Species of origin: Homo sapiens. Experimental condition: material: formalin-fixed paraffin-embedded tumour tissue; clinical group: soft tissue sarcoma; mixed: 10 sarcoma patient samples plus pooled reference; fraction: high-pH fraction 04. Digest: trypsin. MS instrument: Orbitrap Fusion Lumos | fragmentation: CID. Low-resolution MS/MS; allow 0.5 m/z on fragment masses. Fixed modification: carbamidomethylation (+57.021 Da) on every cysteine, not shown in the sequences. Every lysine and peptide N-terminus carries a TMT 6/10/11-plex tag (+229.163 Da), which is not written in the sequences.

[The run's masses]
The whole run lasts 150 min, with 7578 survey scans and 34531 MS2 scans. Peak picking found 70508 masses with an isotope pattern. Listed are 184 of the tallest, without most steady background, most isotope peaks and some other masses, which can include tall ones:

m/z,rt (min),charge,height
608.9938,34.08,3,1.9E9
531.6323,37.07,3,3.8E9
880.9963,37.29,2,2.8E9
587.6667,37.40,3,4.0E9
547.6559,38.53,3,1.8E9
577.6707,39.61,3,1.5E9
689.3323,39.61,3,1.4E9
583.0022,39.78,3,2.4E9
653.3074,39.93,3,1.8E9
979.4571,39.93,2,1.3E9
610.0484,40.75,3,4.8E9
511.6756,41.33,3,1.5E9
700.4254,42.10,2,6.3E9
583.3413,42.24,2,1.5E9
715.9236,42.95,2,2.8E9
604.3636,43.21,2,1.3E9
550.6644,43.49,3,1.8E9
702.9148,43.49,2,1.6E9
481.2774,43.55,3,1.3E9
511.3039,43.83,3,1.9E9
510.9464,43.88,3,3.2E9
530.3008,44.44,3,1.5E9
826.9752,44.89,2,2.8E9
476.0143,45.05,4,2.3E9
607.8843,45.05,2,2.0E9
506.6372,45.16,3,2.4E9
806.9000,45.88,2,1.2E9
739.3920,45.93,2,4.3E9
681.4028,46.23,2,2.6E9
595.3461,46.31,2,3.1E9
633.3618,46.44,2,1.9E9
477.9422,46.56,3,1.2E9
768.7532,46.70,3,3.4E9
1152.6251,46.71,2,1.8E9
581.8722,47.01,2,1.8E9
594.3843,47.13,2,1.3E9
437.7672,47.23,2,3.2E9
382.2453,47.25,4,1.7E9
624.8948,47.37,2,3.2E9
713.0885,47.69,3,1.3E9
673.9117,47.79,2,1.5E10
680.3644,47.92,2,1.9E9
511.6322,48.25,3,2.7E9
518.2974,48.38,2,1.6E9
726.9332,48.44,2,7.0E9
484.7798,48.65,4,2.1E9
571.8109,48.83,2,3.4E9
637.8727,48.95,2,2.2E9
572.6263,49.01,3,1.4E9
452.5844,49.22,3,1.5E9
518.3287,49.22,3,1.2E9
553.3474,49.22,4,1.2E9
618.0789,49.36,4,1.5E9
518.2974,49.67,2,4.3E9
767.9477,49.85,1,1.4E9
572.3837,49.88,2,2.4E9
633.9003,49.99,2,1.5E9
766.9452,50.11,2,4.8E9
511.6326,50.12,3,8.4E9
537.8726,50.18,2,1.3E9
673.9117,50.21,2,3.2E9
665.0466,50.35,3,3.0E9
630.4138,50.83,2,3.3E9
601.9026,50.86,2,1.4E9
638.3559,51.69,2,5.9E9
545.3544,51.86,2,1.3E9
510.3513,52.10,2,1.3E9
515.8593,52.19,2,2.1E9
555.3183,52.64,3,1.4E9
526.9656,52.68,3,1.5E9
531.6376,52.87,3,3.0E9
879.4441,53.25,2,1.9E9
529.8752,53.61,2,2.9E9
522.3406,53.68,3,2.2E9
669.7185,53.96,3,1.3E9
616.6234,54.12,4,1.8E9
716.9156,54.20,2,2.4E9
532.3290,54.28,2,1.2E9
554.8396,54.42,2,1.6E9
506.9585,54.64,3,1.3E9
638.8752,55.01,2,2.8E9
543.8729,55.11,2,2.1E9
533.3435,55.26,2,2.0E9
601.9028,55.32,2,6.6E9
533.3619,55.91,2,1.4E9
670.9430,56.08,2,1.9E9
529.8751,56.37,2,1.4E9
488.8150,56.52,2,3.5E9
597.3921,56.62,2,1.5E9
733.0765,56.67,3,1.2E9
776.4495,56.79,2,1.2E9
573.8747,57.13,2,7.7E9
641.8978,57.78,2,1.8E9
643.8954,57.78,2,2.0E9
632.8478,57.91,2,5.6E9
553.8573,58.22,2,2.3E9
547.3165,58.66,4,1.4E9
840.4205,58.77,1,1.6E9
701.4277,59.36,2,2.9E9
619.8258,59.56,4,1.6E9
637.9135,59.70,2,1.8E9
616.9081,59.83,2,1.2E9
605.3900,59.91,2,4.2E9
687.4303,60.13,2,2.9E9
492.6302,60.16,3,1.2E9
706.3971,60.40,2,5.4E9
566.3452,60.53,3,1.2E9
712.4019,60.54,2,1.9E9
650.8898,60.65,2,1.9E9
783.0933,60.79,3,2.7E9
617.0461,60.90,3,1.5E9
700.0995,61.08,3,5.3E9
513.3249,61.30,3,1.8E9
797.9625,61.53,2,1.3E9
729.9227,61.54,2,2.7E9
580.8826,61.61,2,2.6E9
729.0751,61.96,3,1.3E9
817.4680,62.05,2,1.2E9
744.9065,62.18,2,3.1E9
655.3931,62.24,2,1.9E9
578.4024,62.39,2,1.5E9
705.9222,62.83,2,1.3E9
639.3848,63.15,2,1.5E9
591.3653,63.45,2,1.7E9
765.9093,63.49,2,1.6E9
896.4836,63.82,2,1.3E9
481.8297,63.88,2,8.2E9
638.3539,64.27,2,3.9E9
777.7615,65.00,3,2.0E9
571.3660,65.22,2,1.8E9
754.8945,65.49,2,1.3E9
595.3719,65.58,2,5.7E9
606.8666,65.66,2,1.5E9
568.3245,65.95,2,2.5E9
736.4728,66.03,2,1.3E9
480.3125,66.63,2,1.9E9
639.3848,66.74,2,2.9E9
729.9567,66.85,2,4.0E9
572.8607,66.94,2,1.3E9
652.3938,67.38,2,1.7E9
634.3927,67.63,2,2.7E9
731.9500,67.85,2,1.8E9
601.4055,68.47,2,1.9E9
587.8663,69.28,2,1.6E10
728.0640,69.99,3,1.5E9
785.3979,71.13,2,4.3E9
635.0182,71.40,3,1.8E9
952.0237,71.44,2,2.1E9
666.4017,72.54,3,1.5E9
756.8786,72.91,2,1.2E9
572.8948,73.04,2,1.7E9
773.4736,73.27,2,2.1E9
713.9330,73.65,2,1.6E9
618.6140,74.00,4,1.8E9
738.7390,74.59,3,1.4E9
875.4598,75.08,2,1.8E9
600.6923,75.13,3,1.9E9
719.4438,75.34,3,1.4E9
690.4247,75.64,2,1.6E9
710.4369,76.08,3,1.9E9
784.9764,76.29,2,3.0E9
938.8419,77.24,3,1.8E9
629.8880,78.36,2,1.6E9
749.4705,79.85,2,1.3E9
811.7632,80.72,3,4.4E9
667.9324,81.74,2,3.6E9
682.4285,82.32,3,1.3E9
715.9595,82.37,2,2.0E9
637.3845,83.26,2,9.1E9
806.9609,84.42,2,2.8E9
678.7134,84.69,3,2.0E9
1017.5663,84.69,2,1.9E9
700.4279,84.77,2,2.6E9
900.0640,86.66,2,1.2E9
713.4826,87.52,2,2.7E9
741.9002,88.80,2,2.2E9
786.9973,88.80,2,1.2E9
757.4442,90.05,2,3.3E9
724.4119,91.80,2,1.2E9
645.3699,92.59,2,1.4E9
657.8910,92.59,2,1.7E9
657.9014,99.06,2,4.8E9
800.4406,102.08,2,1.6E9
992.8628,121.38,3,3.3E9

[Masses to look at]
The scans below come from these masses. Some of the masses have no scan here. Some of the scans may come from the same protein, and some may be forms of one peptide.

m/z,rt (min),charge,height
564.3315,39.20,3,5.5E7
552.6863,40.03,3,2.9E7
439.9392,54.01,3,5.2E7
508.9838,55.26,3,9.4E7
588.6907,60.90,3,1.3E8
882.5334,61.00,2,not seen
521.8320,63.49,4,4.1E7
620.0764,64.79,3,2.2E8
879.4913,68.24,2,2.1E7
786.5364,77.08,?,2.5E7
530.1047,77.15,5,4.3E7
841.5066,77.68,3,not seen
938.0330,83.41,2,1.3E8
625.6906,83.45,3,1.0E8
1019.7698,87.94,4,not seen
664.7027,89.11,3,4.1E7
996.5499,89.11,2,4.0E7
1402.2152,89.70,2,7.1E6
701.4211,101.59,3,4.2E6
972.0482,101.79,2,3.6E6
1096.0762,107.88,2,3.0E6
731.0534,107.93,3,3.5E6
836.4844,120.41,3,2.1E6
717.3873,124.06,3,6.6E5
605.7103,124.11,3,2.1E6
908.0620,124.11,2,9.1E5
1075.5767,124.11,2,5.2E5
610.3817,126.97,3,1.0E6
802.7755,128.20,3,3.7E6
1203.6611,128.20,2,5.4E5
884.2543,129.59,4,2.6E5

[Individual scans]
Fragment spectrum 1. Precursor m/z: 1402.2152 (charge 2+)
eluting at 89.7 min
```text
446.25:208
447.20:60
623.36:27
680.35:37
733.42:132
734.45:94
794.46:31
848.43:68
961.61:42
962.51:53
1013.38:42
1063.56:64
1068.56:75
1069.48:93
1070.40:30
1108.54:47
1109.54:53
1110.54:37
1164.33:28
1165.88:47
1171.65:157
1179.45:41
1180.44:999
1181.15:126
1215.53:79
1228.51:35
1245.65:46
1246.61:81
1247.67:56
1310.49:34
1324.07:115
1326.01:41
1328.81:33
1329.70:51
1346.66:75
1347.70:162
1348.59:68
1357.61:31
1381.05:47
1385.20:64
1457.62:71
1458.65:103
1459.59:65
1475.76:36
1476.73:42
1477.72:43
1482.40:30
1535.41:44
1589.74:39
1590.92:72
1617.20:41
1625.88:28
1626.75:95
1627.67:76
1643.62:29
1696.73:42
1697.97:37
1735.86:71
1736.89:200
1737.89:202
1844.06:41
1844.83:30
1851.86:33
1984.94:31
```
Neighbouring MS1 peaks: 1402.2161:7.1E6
First choice: TDPHLCDFLETHFLDEEVK (confidence 0.99)
Annotation:
446.25: b2
447.20: b2 isotope
680.35: b4
733.42: y4
848.43: y5
961.61: y6
1068.56: b7
1108.54: y7
1215.53: b8
1245.65: y8
1329.70: y9-NH3
1346.66: y9
1457.62: b10
1458.65: y10-NH3
1459.59: y10-NH3 isotope
1475.76: y10
1735.86: y12

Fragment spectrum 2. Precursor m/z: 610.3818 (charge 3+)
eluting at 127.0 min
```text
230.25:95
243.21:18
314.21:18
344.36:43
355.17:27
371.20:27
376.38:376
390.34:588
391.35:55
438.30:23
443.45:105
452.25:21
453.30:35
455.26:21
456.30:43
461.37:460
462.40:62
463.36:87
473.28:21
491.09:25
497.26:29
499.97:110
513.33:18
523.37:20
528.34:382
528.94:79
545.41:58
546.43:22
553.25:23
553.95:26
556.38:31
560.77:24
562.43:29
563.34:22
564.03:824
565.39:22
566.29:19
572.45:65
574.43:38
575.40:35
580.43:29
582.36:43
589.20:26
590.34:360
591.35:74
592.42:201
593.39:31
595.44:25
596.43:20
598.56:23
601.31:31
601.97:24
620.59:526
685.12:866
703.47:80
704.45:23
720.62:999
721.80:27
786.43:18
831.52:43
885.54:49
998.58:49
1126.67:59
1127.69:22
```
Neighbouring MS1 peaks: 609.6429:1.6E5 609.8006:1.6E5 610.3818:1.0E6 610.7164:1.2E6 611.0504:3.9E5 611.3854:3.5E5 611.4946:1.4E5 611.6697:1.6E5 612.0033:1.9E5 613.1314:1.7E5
First choice: none found

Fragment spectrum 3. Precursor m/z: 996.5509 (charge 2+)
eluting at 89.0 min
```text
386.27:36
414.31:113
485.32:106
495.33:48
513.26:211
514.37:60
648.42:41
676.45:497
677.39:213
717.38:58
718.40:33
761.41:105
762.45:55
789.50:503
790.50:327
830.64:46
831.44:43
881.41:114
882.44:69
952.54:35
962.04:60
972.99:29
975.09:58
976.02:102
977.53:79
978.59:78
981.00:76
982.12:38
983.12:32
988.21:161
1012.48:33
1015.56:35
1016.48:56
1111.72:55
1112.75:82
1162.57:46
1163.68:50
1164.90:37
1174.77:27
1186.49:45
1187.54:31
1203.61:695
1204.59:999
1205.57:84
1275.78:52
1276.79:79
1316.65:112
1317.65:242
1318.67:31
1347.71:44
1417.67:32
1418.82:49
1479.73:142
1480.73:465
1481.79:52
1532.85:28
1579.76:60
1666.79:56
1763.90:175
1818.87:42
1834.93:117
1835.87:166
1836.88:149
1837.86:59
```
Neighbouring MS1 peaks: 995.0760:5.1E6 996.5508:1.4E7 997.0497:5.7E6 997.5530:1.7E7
First choice: PSVYIPEFIAANQSAR (confidence 0.99)
Annotation:
386.27: a2
414.31: b2
485.32: a3
495.33: b3-H2O
513.26: b3
514.37: b3 isotope
648.42: a4
676.45: b4
677.39: b4 isotope
717.38: y7
718.40: y7 isotope
761.41: a5
789.50: b5
790.50: b5 isotope
977.53: y9
1015.56: b7
1162.57: b8
1186.49: y11-NH3
1187.54: y11-NH3 isotope
1203.61: y11
1275.78: b9
1316.65: y12
1417.67: b11
1479.73: y13

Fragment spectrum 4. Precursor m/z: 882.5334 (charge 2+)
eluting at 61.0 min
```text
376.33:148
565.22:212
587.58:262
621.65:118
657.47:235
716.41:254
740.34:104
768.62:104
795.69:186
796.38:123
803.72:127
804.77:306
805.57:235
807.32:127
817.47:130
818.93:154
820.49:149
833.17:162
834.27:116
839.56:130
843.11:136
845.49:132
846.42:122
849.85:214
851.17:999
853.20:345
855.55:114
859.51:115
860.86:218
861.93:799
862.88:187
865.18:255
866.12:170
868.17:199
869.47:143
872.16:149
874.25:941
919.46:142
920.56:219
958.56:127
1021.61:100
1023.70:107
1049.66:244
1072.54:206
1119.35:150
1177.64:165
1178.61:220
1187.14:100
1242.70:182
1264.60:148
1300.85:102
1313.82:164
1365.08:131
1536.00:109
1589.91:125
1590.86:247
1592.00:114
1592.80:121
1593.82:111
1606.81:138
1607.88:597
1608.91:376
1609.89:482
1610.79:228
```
First choice: KEELIGIAYNR (confidence 0.98)
Annotation:
587.58: b1
716.41: b2
795.69: b10++
817.47: a3
845.49: b3
919.46: y8
958.56: b4
1177.64: y10
1589.91: b10

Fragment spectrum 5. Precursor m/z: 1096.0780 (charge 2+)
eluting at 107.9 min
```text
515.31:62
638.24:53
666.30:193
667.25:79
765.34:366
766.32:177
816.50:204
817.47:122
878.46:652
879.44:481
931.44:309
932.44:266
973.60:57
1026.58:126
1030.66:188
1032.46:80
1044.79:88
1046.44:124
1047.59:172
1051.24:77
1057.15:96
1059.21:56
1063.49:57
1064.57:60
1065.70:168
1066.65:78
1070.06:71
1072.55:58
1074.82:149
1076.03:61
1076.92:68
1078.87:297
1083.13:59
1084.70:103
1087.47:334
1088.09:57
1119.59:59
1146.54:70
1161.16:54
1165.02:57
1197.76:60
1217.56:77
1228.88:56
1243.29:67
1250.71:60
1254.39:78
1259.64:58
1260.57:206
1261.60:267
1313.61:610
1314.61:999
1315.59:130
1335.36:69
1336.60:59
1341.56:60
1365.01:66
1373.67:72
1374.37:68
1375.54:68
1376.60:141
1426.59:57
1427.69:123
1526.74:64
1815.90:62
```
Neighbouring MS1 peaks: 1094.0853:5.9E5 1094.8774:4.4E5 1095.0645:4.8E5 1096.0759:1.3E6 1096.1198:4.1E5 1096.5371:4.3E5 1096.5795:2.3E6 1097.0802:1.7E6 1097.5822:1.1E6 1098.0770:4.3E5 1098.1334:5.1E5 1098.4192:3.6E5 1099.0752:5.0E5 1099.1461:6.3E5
First choice: FCEVIPGLN[Deamidated]DTAENLLR (confidence 0.95)
Annotation:
515.31: y4
638.24: a3
666.30: b3
667.25: b3 isotope
765.34: b4
766.32: b4 isotope
816.50: y7
817.47: y7 isotope
878.46: b5
931.44: y8
1032.46: b7
1046.44: y9
1260.57: b9
1313.61: y12
1426.59: y13

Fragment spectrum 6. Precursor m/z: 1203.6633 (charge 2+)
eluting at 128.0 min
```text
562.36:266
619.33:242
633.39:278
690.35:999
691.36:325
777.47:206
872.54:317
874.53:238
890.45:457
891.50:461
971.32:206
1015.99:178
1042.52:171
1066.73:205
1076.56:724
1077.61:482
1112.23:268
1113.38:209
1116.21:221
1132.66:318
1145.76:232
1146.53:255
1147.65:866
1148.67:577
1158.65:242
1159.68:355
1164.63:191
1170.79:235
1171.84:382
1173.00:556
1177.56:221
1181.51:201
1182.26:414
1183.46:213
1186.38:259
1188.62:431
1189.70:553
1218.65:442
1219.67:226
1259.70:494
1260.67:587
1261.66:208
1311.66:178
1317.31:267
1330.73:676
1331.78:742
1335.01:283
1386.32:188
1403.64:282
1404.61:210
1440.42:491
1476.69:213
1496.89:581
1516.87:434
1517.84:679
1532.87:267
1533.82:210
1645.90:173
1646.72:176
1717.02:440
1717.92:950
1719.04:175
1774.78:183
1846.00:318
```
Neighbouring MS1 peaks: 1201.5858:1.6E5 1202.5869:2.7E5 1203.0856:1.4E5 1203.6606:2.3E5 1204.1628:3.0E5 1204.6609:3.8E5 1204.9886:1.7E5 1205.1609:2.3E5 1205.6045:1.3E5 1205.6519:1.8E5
First choice: TMLDSLWAAGQELQAWK (confidence 0.99)
Annotation:
562.36: y2
633.39: y3
690.35: b4
691.36: b4 isotope
777.47: b5
872.54: b6-H2O
874.53: y5
890.45: b6
1076.56: b7
1077.61: b7 isotope
1147.65: b8
1148.67: b8 isotope
1188.62: y8
1218.65: b9
1219.67: b9 isotope
1259.70: y9
1330.73: y10
1403.64: b11
1404.61: b11 isotope
1516.87: y11
1532.87: b12
1533.82: b12 isotope
1645.90: b13
1646.72: b13 isotope
1717.02: y13

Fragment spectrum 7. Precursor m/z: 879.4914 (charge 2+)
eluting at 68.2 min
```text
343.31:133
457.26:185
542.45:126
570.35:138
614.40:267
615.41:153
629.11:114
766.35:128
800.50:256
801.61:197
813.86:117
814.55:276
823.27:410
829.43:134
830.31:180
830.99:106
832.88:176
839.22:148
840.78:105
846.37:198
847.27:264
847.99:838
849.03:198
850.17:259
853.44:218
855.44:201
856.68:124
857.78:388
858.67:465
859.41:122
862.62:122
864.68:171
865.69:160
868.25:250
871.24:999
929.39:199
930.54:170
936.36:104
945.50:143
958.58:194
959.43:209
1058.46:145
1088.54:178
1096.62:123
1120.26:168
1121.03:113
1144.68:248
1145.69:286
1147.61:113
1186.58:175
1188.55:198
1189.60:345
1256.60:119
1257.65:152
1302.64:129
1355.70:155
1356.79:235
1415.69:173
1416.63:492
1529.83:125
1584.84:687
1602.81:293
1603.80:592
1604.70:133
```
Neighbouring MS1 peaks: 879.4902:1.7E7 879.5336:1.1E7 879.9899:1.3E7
First choice: LNITEEQ[Deamidated]QAVLNR (confidence 0.90) / LNITEEQQ[Deamidated]AVLNR (confidence 0.05)
Annotation, assuming the first:
343.31: b1
457.26: b2
542.45: a3
570.35: b3
800.50: b5
829.43: y7
929.39: b6
958.58: y8
1058.46: b7
1186.58: b8
1188.55: y10
1257.65: b9
1356.79: b10
1415.69: y12

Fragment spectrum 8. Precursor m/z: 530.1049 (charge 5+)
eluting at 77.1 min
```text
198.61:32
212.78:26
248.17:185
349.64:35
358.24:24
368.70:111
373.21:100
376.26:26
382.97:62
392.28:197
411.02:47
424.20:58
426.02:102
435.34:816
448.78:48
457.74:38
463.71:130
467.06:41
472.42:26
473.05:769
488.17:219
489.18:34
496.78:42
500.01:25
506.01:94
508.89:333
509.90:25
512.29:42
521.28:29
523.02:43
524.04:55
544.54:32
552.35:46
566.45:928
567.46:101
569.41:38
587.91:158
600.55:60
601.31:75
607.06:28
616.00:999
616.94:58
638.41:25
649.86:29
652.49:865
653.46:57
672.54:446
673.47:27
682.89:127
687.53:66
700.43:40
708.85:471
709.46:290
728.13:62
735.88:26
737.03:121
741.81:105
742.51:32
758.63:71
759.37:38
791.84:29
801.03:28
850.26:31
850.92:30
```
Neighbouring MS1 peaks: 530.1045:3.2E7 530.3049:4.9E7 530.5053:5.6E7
First choice: none found

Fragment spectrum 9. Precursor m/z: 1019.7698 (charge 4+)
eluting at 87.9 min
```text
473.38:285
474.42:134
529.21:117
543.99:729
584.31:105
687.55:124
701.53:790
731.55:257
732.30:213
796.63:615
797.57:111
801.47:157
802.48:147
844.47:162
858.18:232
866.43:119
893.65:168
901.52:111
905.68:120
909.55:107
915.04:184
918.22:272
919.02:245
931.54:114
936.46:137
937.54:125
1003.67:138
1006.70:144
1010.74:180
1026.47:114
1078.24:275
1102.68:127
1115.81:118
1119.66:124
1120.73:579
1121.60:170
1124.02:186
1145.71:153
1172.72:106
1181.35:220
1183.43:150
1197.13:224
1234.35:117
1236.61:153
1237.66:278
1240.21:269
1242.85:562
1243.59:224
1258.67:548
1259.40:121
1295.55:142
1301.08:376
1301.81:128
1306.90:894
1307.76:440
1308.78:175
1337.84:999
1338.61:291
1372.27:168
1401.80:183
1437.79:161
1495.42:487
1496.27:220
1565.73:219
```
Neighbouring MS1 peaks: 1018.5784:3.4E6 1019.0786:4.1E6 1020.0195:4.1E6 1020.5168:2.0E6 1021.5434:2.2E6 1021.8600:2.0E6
First choice: QEMLLSLKPSEAPELDEDEGFGDWSQRPEQR isolated at M+1 (confidence 0.95)
Annotation:
529.21: y4
543.99: y8++
701.53: b8++
731.55: b4
796.63: y13++
844.47: b5
858.18: b11++
893.65: b12++
931.54: b6
1006.70: b14++
1115.81: y27+++
1120.73: b16++
1145.71: y19++
1181.35: y20++
1197.13: y29+++
1240.21: y30+++
1242.85: b18++
1258.67: y10
1301.08: b30+++
1306.90: b19++
1337.84: y23++
1401.80: b8
1437.79: b22++
1495.42: b23++

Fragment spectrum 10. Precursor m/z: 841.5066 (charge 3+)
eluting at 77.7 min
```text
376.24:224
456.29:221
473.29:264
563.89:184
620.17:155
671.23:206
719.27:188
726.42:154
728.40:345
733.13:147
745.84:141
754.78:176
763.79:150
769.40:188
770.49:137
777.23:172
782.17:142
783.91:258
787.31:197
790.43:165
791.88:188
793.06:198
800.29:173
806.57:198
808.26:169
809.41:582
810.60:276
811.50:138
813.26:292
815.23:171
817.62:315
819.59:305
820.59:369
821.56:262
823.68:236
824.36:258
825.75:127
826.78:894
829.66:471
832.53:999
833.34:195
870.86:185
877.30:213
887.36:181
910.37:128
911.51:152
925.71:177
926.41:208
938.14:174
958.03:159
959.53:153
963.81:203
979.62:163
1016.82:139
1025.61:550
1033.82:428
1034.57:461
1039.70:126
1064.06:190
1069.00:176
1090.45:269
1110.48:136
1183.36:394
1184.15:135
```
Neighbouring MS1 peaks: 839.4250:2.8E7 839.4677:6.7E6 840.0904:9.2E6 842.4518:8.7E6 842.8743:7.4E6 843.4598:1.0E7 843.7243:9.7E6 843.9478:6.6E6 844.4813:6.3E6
First choice: IIPSEKPSSTLQYFPK (confidence 0.80) / anything else (confidence 0.20)
Annotation:
376.24: y1
473.29: y2
620.17: y3
769.40: b5
806.57: b11++
870.86: b12++
911.51: y5
1025.61: b14++
1034.57: y14++
1090.45: y15++

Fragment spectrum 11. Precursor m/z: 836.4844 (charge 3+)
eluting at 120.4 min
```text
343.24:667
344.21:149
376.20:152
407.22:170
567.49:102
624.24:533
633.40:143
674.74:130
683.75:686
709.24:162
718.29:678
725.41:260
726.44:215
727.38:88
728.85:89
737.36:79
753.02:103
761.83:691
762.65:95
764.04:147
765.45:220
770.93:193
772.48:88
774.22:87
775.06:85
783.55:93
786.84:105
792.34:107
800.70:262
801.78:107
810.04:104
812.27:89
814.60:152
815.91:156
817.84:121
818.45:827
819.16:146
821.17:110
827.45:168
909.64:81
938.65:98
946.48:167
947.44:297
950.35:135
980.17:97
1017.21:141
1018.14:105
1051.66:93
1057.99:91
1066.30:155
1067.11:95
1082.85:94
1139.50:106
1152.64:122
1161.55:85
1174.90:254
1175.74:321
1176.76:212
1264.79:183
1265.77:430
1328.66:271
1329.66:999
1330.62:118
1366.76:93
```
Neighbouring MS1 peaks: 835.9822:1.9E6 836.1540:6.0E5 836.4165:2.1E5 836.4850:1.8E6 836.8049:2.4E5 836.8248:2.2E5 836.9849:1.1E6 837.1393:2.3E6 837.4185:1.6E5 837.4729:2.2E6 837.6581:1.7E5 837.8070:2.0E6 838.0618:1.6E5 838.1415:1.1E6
First choice: unknown

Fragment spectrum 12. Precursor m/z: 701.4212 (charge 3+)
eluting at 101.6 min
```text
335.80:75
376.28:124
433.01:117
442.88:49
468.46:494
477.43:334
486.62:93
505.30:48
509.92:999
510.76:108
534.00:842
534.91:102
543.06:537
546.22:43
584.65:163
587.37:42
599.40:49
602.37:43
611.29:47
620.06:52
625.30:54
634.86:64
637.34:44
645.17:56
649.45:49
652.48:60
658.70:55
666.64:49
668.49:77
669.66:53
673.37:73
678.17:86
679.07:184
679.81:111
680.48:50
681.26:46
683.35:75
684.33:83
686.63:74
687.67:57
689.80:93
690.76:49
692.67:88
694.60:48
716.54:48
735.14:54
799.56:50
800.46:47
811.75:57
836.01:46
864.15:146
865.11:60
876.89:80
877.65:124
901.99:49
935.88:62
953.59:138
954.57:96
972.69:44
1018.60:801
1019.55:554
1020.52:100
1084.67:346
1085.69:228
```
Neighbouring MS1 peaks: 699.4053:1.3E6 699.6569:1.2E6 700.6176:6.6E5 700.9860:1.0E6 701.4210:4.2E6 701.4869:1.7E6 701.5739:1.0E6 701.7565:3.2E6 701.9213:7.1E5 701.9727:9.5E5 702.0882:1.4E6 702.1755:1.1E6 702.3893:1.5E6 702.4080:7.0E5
First choice: VFPPLTSLPGPVYEK (confidence 0.90)
Annotation:
376.28: y1
433.01: y5++
477.43: b7-H2O++
486.62: b7++
505.30: y2
509.92: y7++
534.00: b8-H2O++
543.06: b8++
620.06: b10++
799.56: b13++
864.15: b14++
953.59: b7-H2O
954.57: b7-H2O isotope
1018.60: y7
1019.55: y7 isotope
1084.67: b8
1085.69: b8 isotope

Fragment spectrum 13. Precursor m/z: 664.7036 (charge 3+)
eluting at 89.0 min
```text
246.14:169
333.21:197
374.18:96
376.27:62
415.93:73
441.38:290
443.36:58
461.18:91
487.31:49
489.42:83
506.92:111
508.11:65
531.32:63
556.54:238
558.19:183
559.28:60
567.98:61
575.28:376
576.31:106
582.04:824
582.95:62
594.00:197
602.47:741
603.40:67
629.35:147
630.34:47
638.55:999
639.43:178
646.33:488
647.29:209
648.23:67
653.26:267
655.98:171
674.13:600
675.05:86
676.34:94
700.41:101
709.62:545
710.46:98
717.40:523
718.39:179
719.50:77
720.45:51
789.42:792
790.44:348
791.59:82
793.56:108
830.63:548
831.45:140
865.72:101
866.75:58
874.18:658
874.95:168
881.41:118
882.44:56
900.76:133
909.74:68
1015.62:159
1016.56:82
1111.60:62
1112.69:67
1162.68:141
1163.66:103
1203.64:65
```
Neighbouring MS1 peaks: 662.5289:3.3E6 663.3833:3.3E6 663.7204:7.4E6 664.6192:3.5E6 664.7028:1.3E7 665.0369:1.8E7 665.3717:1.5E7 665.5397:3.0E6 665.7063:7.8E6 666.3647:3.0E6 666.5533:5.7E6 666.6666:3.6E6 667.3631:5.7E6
The same neutral mass as scan 3, in a different charge state and at about the same time. Recurring here: that scan's b4, b5, b7, b8, y7 and y11.
First choice: PSVYIPEFIAANQSAR (confidence 0.99)
Annotation:
246.14: y2
333.21: y3
415.93: y8++
443.36: y4-H2O
461.18: y4
489.42: y9++
558.19: y5-NH3
559.28: y5-NH3 isotope
575.28: y5
576.31: y5 isotope
582.04: b8++
602.47: y11++
629.35: y6-NH3 or b9-H2O++
638.55: b9++
646.33: y6
647.29: y6 isotope
674.13: b10++
676.34: b4
700.41: b11-H2O++ or y7-NH3
709.62: b11++
717.40: y7
718.39: y7 isotope
789.42: b5
790.44: b5 isotope
830.63: b13++
874.18: b14++
909.74: b15++
1015.62: b7
1016.56: b7 isotope
1162.68: b8
1163.66: b8 isotope
1203.64: y11

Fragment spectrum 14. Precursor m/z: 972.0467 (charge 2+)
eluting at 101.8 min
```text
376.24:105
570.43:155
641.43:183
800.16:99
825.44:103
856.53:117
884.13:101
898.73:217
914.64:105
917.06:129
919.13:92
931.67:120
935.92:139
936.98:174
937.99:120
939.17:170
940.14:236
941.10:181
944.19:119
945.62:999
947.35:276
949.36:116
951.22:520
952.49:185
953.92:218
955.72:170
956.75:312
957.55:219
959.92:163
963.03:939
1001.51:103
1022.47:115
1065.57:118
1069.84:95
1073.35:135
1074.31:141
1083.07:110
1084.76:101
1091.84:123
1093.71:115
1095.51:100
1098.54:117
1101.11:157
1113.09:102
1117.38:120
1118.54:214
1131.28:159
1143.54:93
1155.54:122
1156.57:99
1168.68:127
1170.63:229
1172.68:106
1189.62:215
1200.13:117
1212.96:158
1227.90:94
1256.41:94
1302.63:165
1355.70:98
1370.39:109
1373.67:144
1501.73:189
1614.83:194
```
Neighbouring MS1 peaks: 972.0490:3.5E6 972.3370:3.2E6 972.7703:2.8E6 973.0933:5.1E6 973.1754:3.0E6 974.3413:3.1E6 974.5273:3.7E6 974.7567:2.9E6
First choice: VLGAALAGCELAWGVAR (confidence 0.90)
Annotation:
570.43: b4
641.43: b5
825.44: b7
963.03: precursor-H2O++
1118.54: y10
1189.62: y11
1302.63: y12
1355.70: b12
1373.67: y13
1501.73: y15
1614.83: y16

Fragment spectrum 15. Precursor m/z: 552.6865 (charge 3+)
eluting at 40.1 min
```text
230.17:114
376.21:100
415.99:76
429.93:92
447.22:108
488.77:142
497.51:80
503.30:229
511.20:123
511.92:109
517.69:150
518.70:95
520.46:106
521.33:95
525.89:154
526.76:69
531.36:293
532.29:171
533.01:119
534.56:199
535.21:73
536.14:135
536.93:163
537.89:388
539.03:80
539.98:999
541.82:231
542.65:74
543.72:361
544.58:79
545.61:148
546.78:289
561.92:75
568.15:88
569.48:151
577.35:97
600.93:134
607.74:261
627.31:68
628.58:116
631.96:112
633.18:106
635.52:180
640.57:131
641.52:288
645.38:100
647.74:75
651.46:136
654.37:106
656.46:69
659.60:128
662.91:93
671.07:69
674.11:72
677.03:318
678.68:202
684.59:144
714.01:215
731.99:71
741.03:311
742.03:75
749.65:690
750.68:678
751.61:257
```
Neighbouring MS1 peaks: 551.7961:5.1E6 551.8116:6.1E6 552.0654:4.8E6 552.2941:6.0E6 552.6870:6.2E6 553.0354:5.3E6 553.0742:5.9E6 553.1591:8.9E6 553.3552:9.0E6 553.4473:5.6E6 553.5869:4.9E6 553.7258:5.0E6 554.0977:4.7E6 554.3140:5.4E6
First choice: AVTKYTSAK (confidence 0.80) / anything else (confidence 0.20)
Annotation:
376.21: y1
429.93: b4++
447.22: y2
546.78: precursor-H2O+++
561.92: b6++
635.52: y4
678.68: y8++

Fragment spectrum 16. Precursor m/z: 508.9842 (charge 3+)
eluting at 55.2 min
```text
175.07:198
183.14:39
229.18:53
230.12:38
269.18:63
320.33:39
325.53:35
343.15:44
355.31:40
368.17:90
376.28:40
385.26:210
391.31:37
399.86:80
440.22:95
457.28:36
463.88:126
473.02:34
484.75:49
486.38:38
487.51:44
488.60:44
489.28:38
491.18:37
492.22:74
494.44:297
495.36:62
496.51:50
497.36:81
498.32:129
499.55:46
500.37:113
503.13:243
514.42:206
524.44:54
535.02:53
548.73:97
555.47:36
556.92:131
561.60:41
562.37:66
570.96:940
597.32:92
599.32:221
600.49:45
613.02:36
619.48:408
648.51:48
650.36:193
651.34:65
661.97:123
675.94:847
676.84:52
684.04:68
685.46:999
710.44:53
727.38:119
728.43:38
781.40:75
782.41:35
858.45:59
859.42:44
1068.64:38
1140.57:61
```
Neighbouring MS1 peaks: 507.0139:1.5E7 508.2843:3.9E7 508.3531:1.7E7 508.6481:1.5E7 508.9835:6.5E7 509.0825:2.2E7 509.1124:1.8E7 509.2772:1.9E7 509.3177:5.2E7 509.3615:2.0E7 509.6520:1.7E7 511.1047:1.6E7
First choice: ARPLMQTLPLR (confidence 0.99)
Annotation:
175.07: y1
229.18: b2++
368.17: y3-NH3
385.26: y3
399.86: b5++
440.22: b2-NH3
457.28: b2
463.88: b6++
486.38: y8++
498.32: y4
503.13: precursor-H2O+++
514.42: b7++
570.96: b8++
599.32: y5
600.49: y5 isotope
613.02: y10++
619.48: b9++
650.36: b4-NH3
651.34: b4-NH3 isotope
675.94: b10++
727.38: y6
728.43: y6 isotope
781.40: b5-NH3
782.41: b5-NH3 isotope
858.45: y7
1068.64: y9
1140.57: b8

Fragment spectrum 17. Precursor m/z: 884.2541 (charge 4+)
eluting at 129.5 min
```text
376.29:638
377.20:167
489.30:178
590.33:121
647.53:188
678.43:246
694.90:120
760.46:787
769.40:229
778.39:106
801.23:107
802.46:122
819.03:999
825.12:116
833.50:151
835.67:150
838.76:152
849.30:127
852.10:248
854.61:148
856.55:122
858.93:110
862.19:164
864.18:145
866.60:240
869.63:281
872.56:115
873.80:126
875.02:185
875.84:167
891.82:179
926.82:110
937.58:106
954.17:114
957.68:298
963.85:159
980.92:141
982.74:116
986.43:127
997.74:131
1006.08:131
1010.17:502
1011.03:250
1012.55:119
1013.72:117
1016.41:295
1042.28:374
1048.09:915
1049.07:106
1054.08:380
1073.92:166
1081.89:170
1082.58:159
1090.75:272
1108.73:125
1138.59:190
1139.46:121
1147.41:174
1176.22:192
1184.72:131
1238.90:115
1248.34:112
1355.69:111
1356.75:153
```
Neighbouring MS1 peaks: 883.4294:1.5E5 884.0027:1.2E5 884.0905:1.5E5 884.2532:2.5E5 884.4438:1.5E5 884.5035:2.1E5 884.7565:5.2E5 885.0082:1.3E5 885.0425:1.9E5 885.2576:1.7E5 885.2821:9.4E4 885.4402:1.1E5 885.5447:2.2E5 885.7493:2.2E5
First choice: LLEQGLETQNPTQVGTALQVFYNLGTLK (confidence 0.90)
Annotation:
376.29: y1
377.20: y1 isotope
489.30: y2
590.33: y3
647.53: y4
760.46: y5
856.55: y6-H2O
866.60: b6-NH3
1012.55: b7
1147.41: y19++
1184.72: y8
1355.69: b10

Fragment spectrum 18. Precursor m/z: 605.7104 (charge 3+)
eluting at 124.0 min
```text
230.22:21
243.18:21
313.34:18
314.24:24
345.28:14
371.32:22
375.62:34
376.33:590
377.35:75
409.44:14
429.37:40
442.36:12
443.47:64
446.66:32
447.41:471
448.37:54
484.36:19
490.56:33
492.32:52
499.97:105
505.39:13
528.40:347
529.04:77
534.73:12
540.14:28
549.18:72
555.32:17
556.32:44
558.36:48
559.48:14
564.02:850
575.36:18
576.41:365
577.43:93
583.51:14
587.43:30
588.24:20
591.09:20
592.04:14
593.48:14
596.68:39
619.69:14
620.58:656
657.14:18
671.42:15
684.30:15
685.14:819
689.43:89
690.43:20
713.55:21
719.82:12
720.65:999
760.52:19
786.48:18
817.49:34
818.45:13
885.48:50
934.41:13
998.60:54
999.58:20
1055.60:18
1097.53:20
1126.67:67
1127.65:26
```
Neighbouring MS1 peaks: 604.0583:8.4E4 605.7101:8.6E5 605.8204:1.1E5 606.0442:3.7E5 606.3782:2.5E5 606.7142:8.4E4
First choice: NLVTEVLGALEAK (confidence 0.99)
Annotation:
376.33: y1
377.35: y1 isotope
443.47: b6++
447.41: y2
448.37: y2 isotope
499.97: b7++
528.40: a3 or b8++
556.32: b3
558.36: y3-H2O
559.48: y3-H2O isotope
564.02: b9++
576.41: y3
577.43: y3 isotope
620.58: b10++
685.14: b11++
689.43: y4
690.43: y4 isotope
720.65: b12++
817.49: y6
818.45: y6 isotope
885.48: b6
998.60: b7
999.58: b7 isotope
1055.60: b8
1126.67: b9
1127.65: b9 isotope

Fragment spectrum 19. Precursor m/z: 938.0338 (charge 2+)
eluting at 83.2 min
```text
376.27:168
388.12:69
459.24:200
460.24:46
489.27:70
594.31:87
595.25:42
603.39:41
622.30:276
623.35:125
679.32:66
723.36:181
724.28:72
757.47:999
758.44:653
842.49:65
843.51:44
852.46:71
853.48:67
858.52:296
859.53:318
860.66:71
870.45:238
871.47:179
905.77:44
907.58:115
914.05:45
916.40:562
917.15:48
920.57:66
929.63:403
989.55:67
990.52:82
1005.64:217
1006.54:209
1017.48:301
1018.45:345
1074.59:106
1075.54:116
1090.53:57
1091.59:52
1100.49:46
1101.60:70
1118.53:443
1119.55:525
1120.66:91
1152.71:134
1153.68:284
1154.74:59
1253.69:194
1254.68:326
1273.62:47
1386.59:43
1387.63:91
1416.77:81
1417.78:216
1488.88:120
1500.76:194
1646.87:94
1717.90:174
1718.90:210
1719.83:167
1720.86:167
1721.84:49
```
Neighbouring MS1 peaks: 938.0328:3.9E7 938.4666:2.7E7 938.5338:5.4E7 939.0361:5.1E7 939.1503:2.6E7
First choice: GTAYTFFTPGNLK (confidence 0.99)
Annotation:
376.27: y1
388.12: b2
459.24: b3
460.24: b3 isotope
489.27: y2
594.31: a4
603.39: y3
622.30: b4
623.35: b4 isotope
723.36: b5
724.28: b5 isotope
757.47: y5
842.49: a6
852.46: b6-H2O
858.52: y6
870.45: b6
989.55: a7
1005.64: y7
1017.48: b7
1090.53: a8
1100.49: b8-H2O
1101.60: b8-NH3
1118.53: b8
1152.71: y8
1253.69: y9
1254.68: b10-H2O
1386.59: b11
1416.77: y10

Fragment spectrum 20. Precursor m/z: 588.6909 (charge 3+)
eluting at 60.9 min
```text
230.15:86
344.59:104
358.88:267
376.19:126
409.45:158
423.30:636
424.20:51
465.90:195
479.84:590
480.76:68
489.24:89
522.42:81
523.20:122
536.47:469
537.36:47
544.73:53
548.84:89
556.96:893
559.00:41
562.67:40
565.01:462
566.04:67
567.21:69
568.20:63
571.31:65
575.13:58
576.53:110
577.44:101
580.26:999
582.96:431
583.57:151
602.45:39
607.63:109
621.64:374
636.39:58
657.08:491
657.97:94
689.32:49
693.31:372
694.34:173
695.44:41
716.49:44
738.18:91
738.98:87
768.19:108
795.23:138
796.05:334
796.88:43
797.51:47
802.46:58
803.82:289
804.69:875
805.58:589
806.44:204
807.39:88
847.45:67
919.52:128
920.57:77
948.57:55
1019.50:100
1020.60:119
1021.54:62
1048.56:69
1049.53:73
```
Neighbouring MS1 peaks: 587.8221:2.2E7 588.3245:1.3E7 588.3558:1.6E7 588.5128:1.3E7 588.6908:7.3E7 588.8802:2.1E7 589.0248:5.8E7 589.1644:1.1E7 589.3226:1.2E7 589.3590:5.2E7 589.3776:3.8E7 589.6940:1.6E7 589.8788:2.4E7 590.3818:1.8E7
First choice: KEELIGIAYNR (confidence 0.99)
Annotation:
358.88: b2++
423.30: b3++
479.84: b4++
523.20: y4
536.47: b5++
565.01: b6++
582.96: precursor-H2O+++
621.64: b7++
636.39: y5
657.08: b8++
693.31: y6
694.34: y6 isotope
716.49: b2
919.52: y8
920.57: y8 isotope
1048.56: y9

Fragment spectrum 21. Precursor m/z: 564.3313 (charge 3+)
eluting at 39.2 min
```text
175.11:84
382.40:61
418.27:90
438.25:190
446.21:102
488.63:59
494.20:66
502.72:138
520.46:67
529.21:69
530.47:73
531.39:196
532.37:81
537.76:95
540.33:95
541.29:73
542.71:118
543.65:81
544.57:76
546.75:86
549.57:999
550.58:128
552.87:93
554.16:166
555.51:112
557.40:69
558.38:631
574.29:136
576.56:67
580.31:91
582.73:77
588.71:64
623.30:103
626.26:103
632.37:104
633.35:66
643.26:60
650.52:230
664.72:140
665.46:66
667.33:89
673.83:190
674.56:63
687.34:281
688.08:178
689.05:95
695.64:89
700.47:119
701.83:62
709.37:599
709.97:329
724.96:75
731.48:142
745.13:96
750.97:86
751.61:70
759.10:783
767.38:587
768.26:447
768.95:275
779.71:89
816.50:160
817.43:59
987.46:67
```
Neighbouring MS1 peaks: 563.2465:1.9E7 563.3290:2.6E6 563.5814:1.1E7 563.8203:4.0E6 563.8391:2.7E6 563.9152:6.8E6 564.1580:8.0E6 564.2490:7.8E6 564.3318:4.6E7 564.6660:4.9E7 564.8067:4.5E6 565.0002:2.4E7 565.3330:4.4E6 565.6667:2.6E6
First choice: STITSREIQTAVR (confidence 0.99)
Annotation:
175.11: y1
418.27: b2
438.25: b6++
446.21: y4
502.72: b7++
530.47: y9++
531.39: b3
532.37: b3 isotope
557.40: y5-NH3
558.38: precursor-H2O+++
574.29: y5
623.30: b9++
632.37: b4
673.83: b10++
687.34: y6
688.08: y12++
700.47: b11-H2O++
709.37: b11++
759.10: b12++
816.50: y7
817.43: y7 isotope

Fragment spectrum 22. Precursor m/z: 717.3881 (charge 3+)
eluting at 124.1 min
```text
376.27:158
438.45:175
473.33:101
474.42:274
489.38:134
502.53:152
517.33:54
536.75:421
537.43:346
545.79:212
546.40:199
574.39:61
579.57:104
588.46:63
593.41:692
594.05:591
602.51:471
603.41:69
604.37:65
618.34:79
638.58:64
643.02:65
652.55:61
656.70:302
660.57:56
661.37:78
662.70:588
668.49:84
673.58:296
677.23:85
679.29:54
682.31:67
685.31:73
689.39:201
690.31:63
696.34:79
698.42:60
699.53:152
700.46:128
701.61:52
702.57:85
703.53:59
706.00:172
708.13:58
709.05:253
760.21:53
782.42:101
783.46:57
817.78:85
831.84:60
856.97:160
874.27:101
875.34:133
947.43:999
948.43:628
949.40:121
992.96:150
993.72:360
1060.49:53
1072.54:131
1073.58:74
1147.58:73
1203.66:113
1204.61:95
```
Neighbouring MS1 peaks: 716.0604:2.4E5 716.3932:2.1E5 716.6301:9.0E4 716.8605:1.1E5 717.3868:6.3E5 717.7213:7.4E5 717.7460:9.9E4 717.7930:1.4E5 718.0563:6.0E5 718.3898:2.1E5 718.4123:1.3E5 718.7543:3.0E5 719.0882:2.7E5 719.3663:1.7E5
First choice: FIQAWQSLPEFGITHF (confidence 0.99)
Annotation:
438.45: b5++
474.42: y8++
517.33: y4
593.41: b8-H2O++
602.51: b8++
618.34: b3
638.58: y11++
661.37: a4
689.39: b4
690.31: b4 isotope
817.78: b12++
874.27: b13++
875.34: b5
947.43: y8
948.43: y8 isotope
992.96: b15++
1060.49: y9
1072.54: b7-H2O
1147.58: y10
1203.66: b8
1204.61: b8 isotope

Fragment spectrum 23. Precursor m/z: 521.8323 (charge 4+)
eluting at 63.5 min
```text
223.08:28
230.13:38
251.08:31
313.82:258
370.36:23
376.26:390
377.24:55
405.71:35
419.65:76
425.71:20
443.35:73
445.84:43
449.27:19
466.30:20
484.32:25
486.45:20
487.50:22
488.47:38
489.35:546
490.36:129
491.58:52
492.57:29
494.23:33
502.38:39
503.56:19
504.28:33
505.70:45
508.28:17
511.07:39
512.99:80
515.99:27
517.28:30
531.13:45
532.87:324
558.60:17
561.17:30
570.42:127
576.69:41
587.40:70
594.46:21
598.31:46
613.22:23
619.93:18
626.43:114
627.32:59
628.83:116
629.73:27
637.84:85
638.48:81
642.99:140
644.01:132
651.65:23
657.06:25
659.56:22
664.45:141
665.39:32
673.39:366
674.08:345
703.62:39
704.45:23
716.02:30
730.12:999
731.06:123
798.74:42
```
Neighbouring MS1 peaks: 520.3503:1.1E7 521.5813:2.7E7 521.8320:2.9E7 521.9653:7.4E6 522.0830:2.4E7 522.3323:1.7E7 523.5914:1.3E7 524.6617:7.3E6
First choice: CKE[Methyl]LGITALHIK (confidence 0.90)
Annotation:
313.82: y3++
376.26: y1
377.24: y1 isotope
489.35: y2
490.36: y2 isotope
512.99: y7++
532.87: b10+++
570.42: b11+++
626.43: y3
627.32: y3 isotope
628.83: b7-H2O++
637.84: b7++
664.45: b8-H2O++
673.39: b8++
730.12: b9++

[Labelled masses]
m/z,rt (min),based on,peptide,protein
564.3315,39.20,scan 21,STITSREIQTAVR,H2BC11 (or a close relative)
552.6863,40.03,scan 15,AVTKYTSAK (uncertain),"H2BC11 (or a close relative), if the peptide is right"
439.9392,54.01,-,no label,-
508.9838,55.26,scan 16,ARPLMQTLPLR,EML1
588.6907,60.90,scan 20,KEELIGIAYNR,FERMT2
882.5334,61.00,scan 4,KEELIGIAYNR,FERMT2
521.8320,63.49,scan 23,CKE[Methyl]LGITALHIK,RPS14
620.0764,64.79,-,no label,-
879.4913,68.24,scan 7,LNITEEQ[Deamidated]QAVLNR (site uncertain),EML1
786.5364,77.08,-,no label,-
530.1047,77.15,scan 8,no label,-
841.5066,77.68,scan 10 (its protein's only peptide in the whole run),IIPSEKPSSTLQYFPK (uncertain),"BCL9L, if the peptide is right (rests on one peptide)"
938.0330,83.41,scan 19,GTAYTFFTPGNLK,DDX17
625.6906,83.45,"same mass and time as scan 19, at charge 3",GTAYTFFTPGNLK,DDX17
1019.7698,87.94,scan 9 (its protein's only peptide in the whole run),QEMLLSLKPSEAPELDEDEGFGDWSQRPEQR isolated at M+1,LSP1 (rests on one peptide)
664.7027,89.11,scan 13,PSVYIPEFIAANQSAR,ISYNA1
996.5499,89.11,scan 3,PSVYIPEFIAANQSAR,ISYNA1
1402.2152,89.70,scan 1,TDPHLCDFLETHFLDEEVK,FTL
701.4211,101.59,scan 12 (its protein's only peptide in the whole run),VFPPLTSLPGPVYEK,ARHGAP4 (rests on one peptide)
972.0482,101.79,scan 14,VLGAALAGCELAWGVAR,PLIN1
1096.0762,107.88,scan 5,FCEVIPGLN[Deamidated]DTAENLLR,ISYNA1
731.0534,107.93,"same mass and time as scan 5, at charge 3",FCEVIPGLN[Deamidated]DTAENLLR,ISYNA1
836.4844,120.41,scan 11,no label,-
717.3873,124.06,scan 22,FIQAWQSLPEFGITHF,FERMT2
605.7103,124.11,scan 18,NLVTEVLGALEAK,REEP6
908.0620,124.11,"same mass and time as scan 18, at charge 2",NLVTEVLGALEAK,REEP6
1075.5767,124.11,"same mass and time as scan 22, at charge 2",FIQAWQSLPEFGITHF,FERMT2
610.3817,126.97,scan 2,no label,-
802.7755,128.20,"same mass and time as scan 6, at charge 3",TMLDSLWAAGQELQAWK,TKFC
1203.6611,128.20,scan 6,TMLDSLWAAGQELQAWK,TKFC
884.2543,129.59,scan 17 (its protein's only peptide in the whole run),LLEQGLETQNPTQVGTALQVFYNLGTLK,COG5 (rests on one peptide)

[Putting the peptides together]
- Scans 3, 5 and 13: 2 peptides of Inositol-3-phosphate synthase 1 (ISYNA1, Q9NPH2). These scans cover residues 176-191 and 234-250 of its 558 residues.
- Scans 4, 20 and 22: 2 peptides of Fermitin family homolog 2 (FERMT2, Q96AC1). These scans cover residues 558-573 and 582-592 of its 680 residues.
- Scans 7 and 16: 2 peptides of Echinoderm microtubule-associated protein-like 1 (EML1, O00423). These scans cover residues 66-78 and 84-94 of its 815 residues.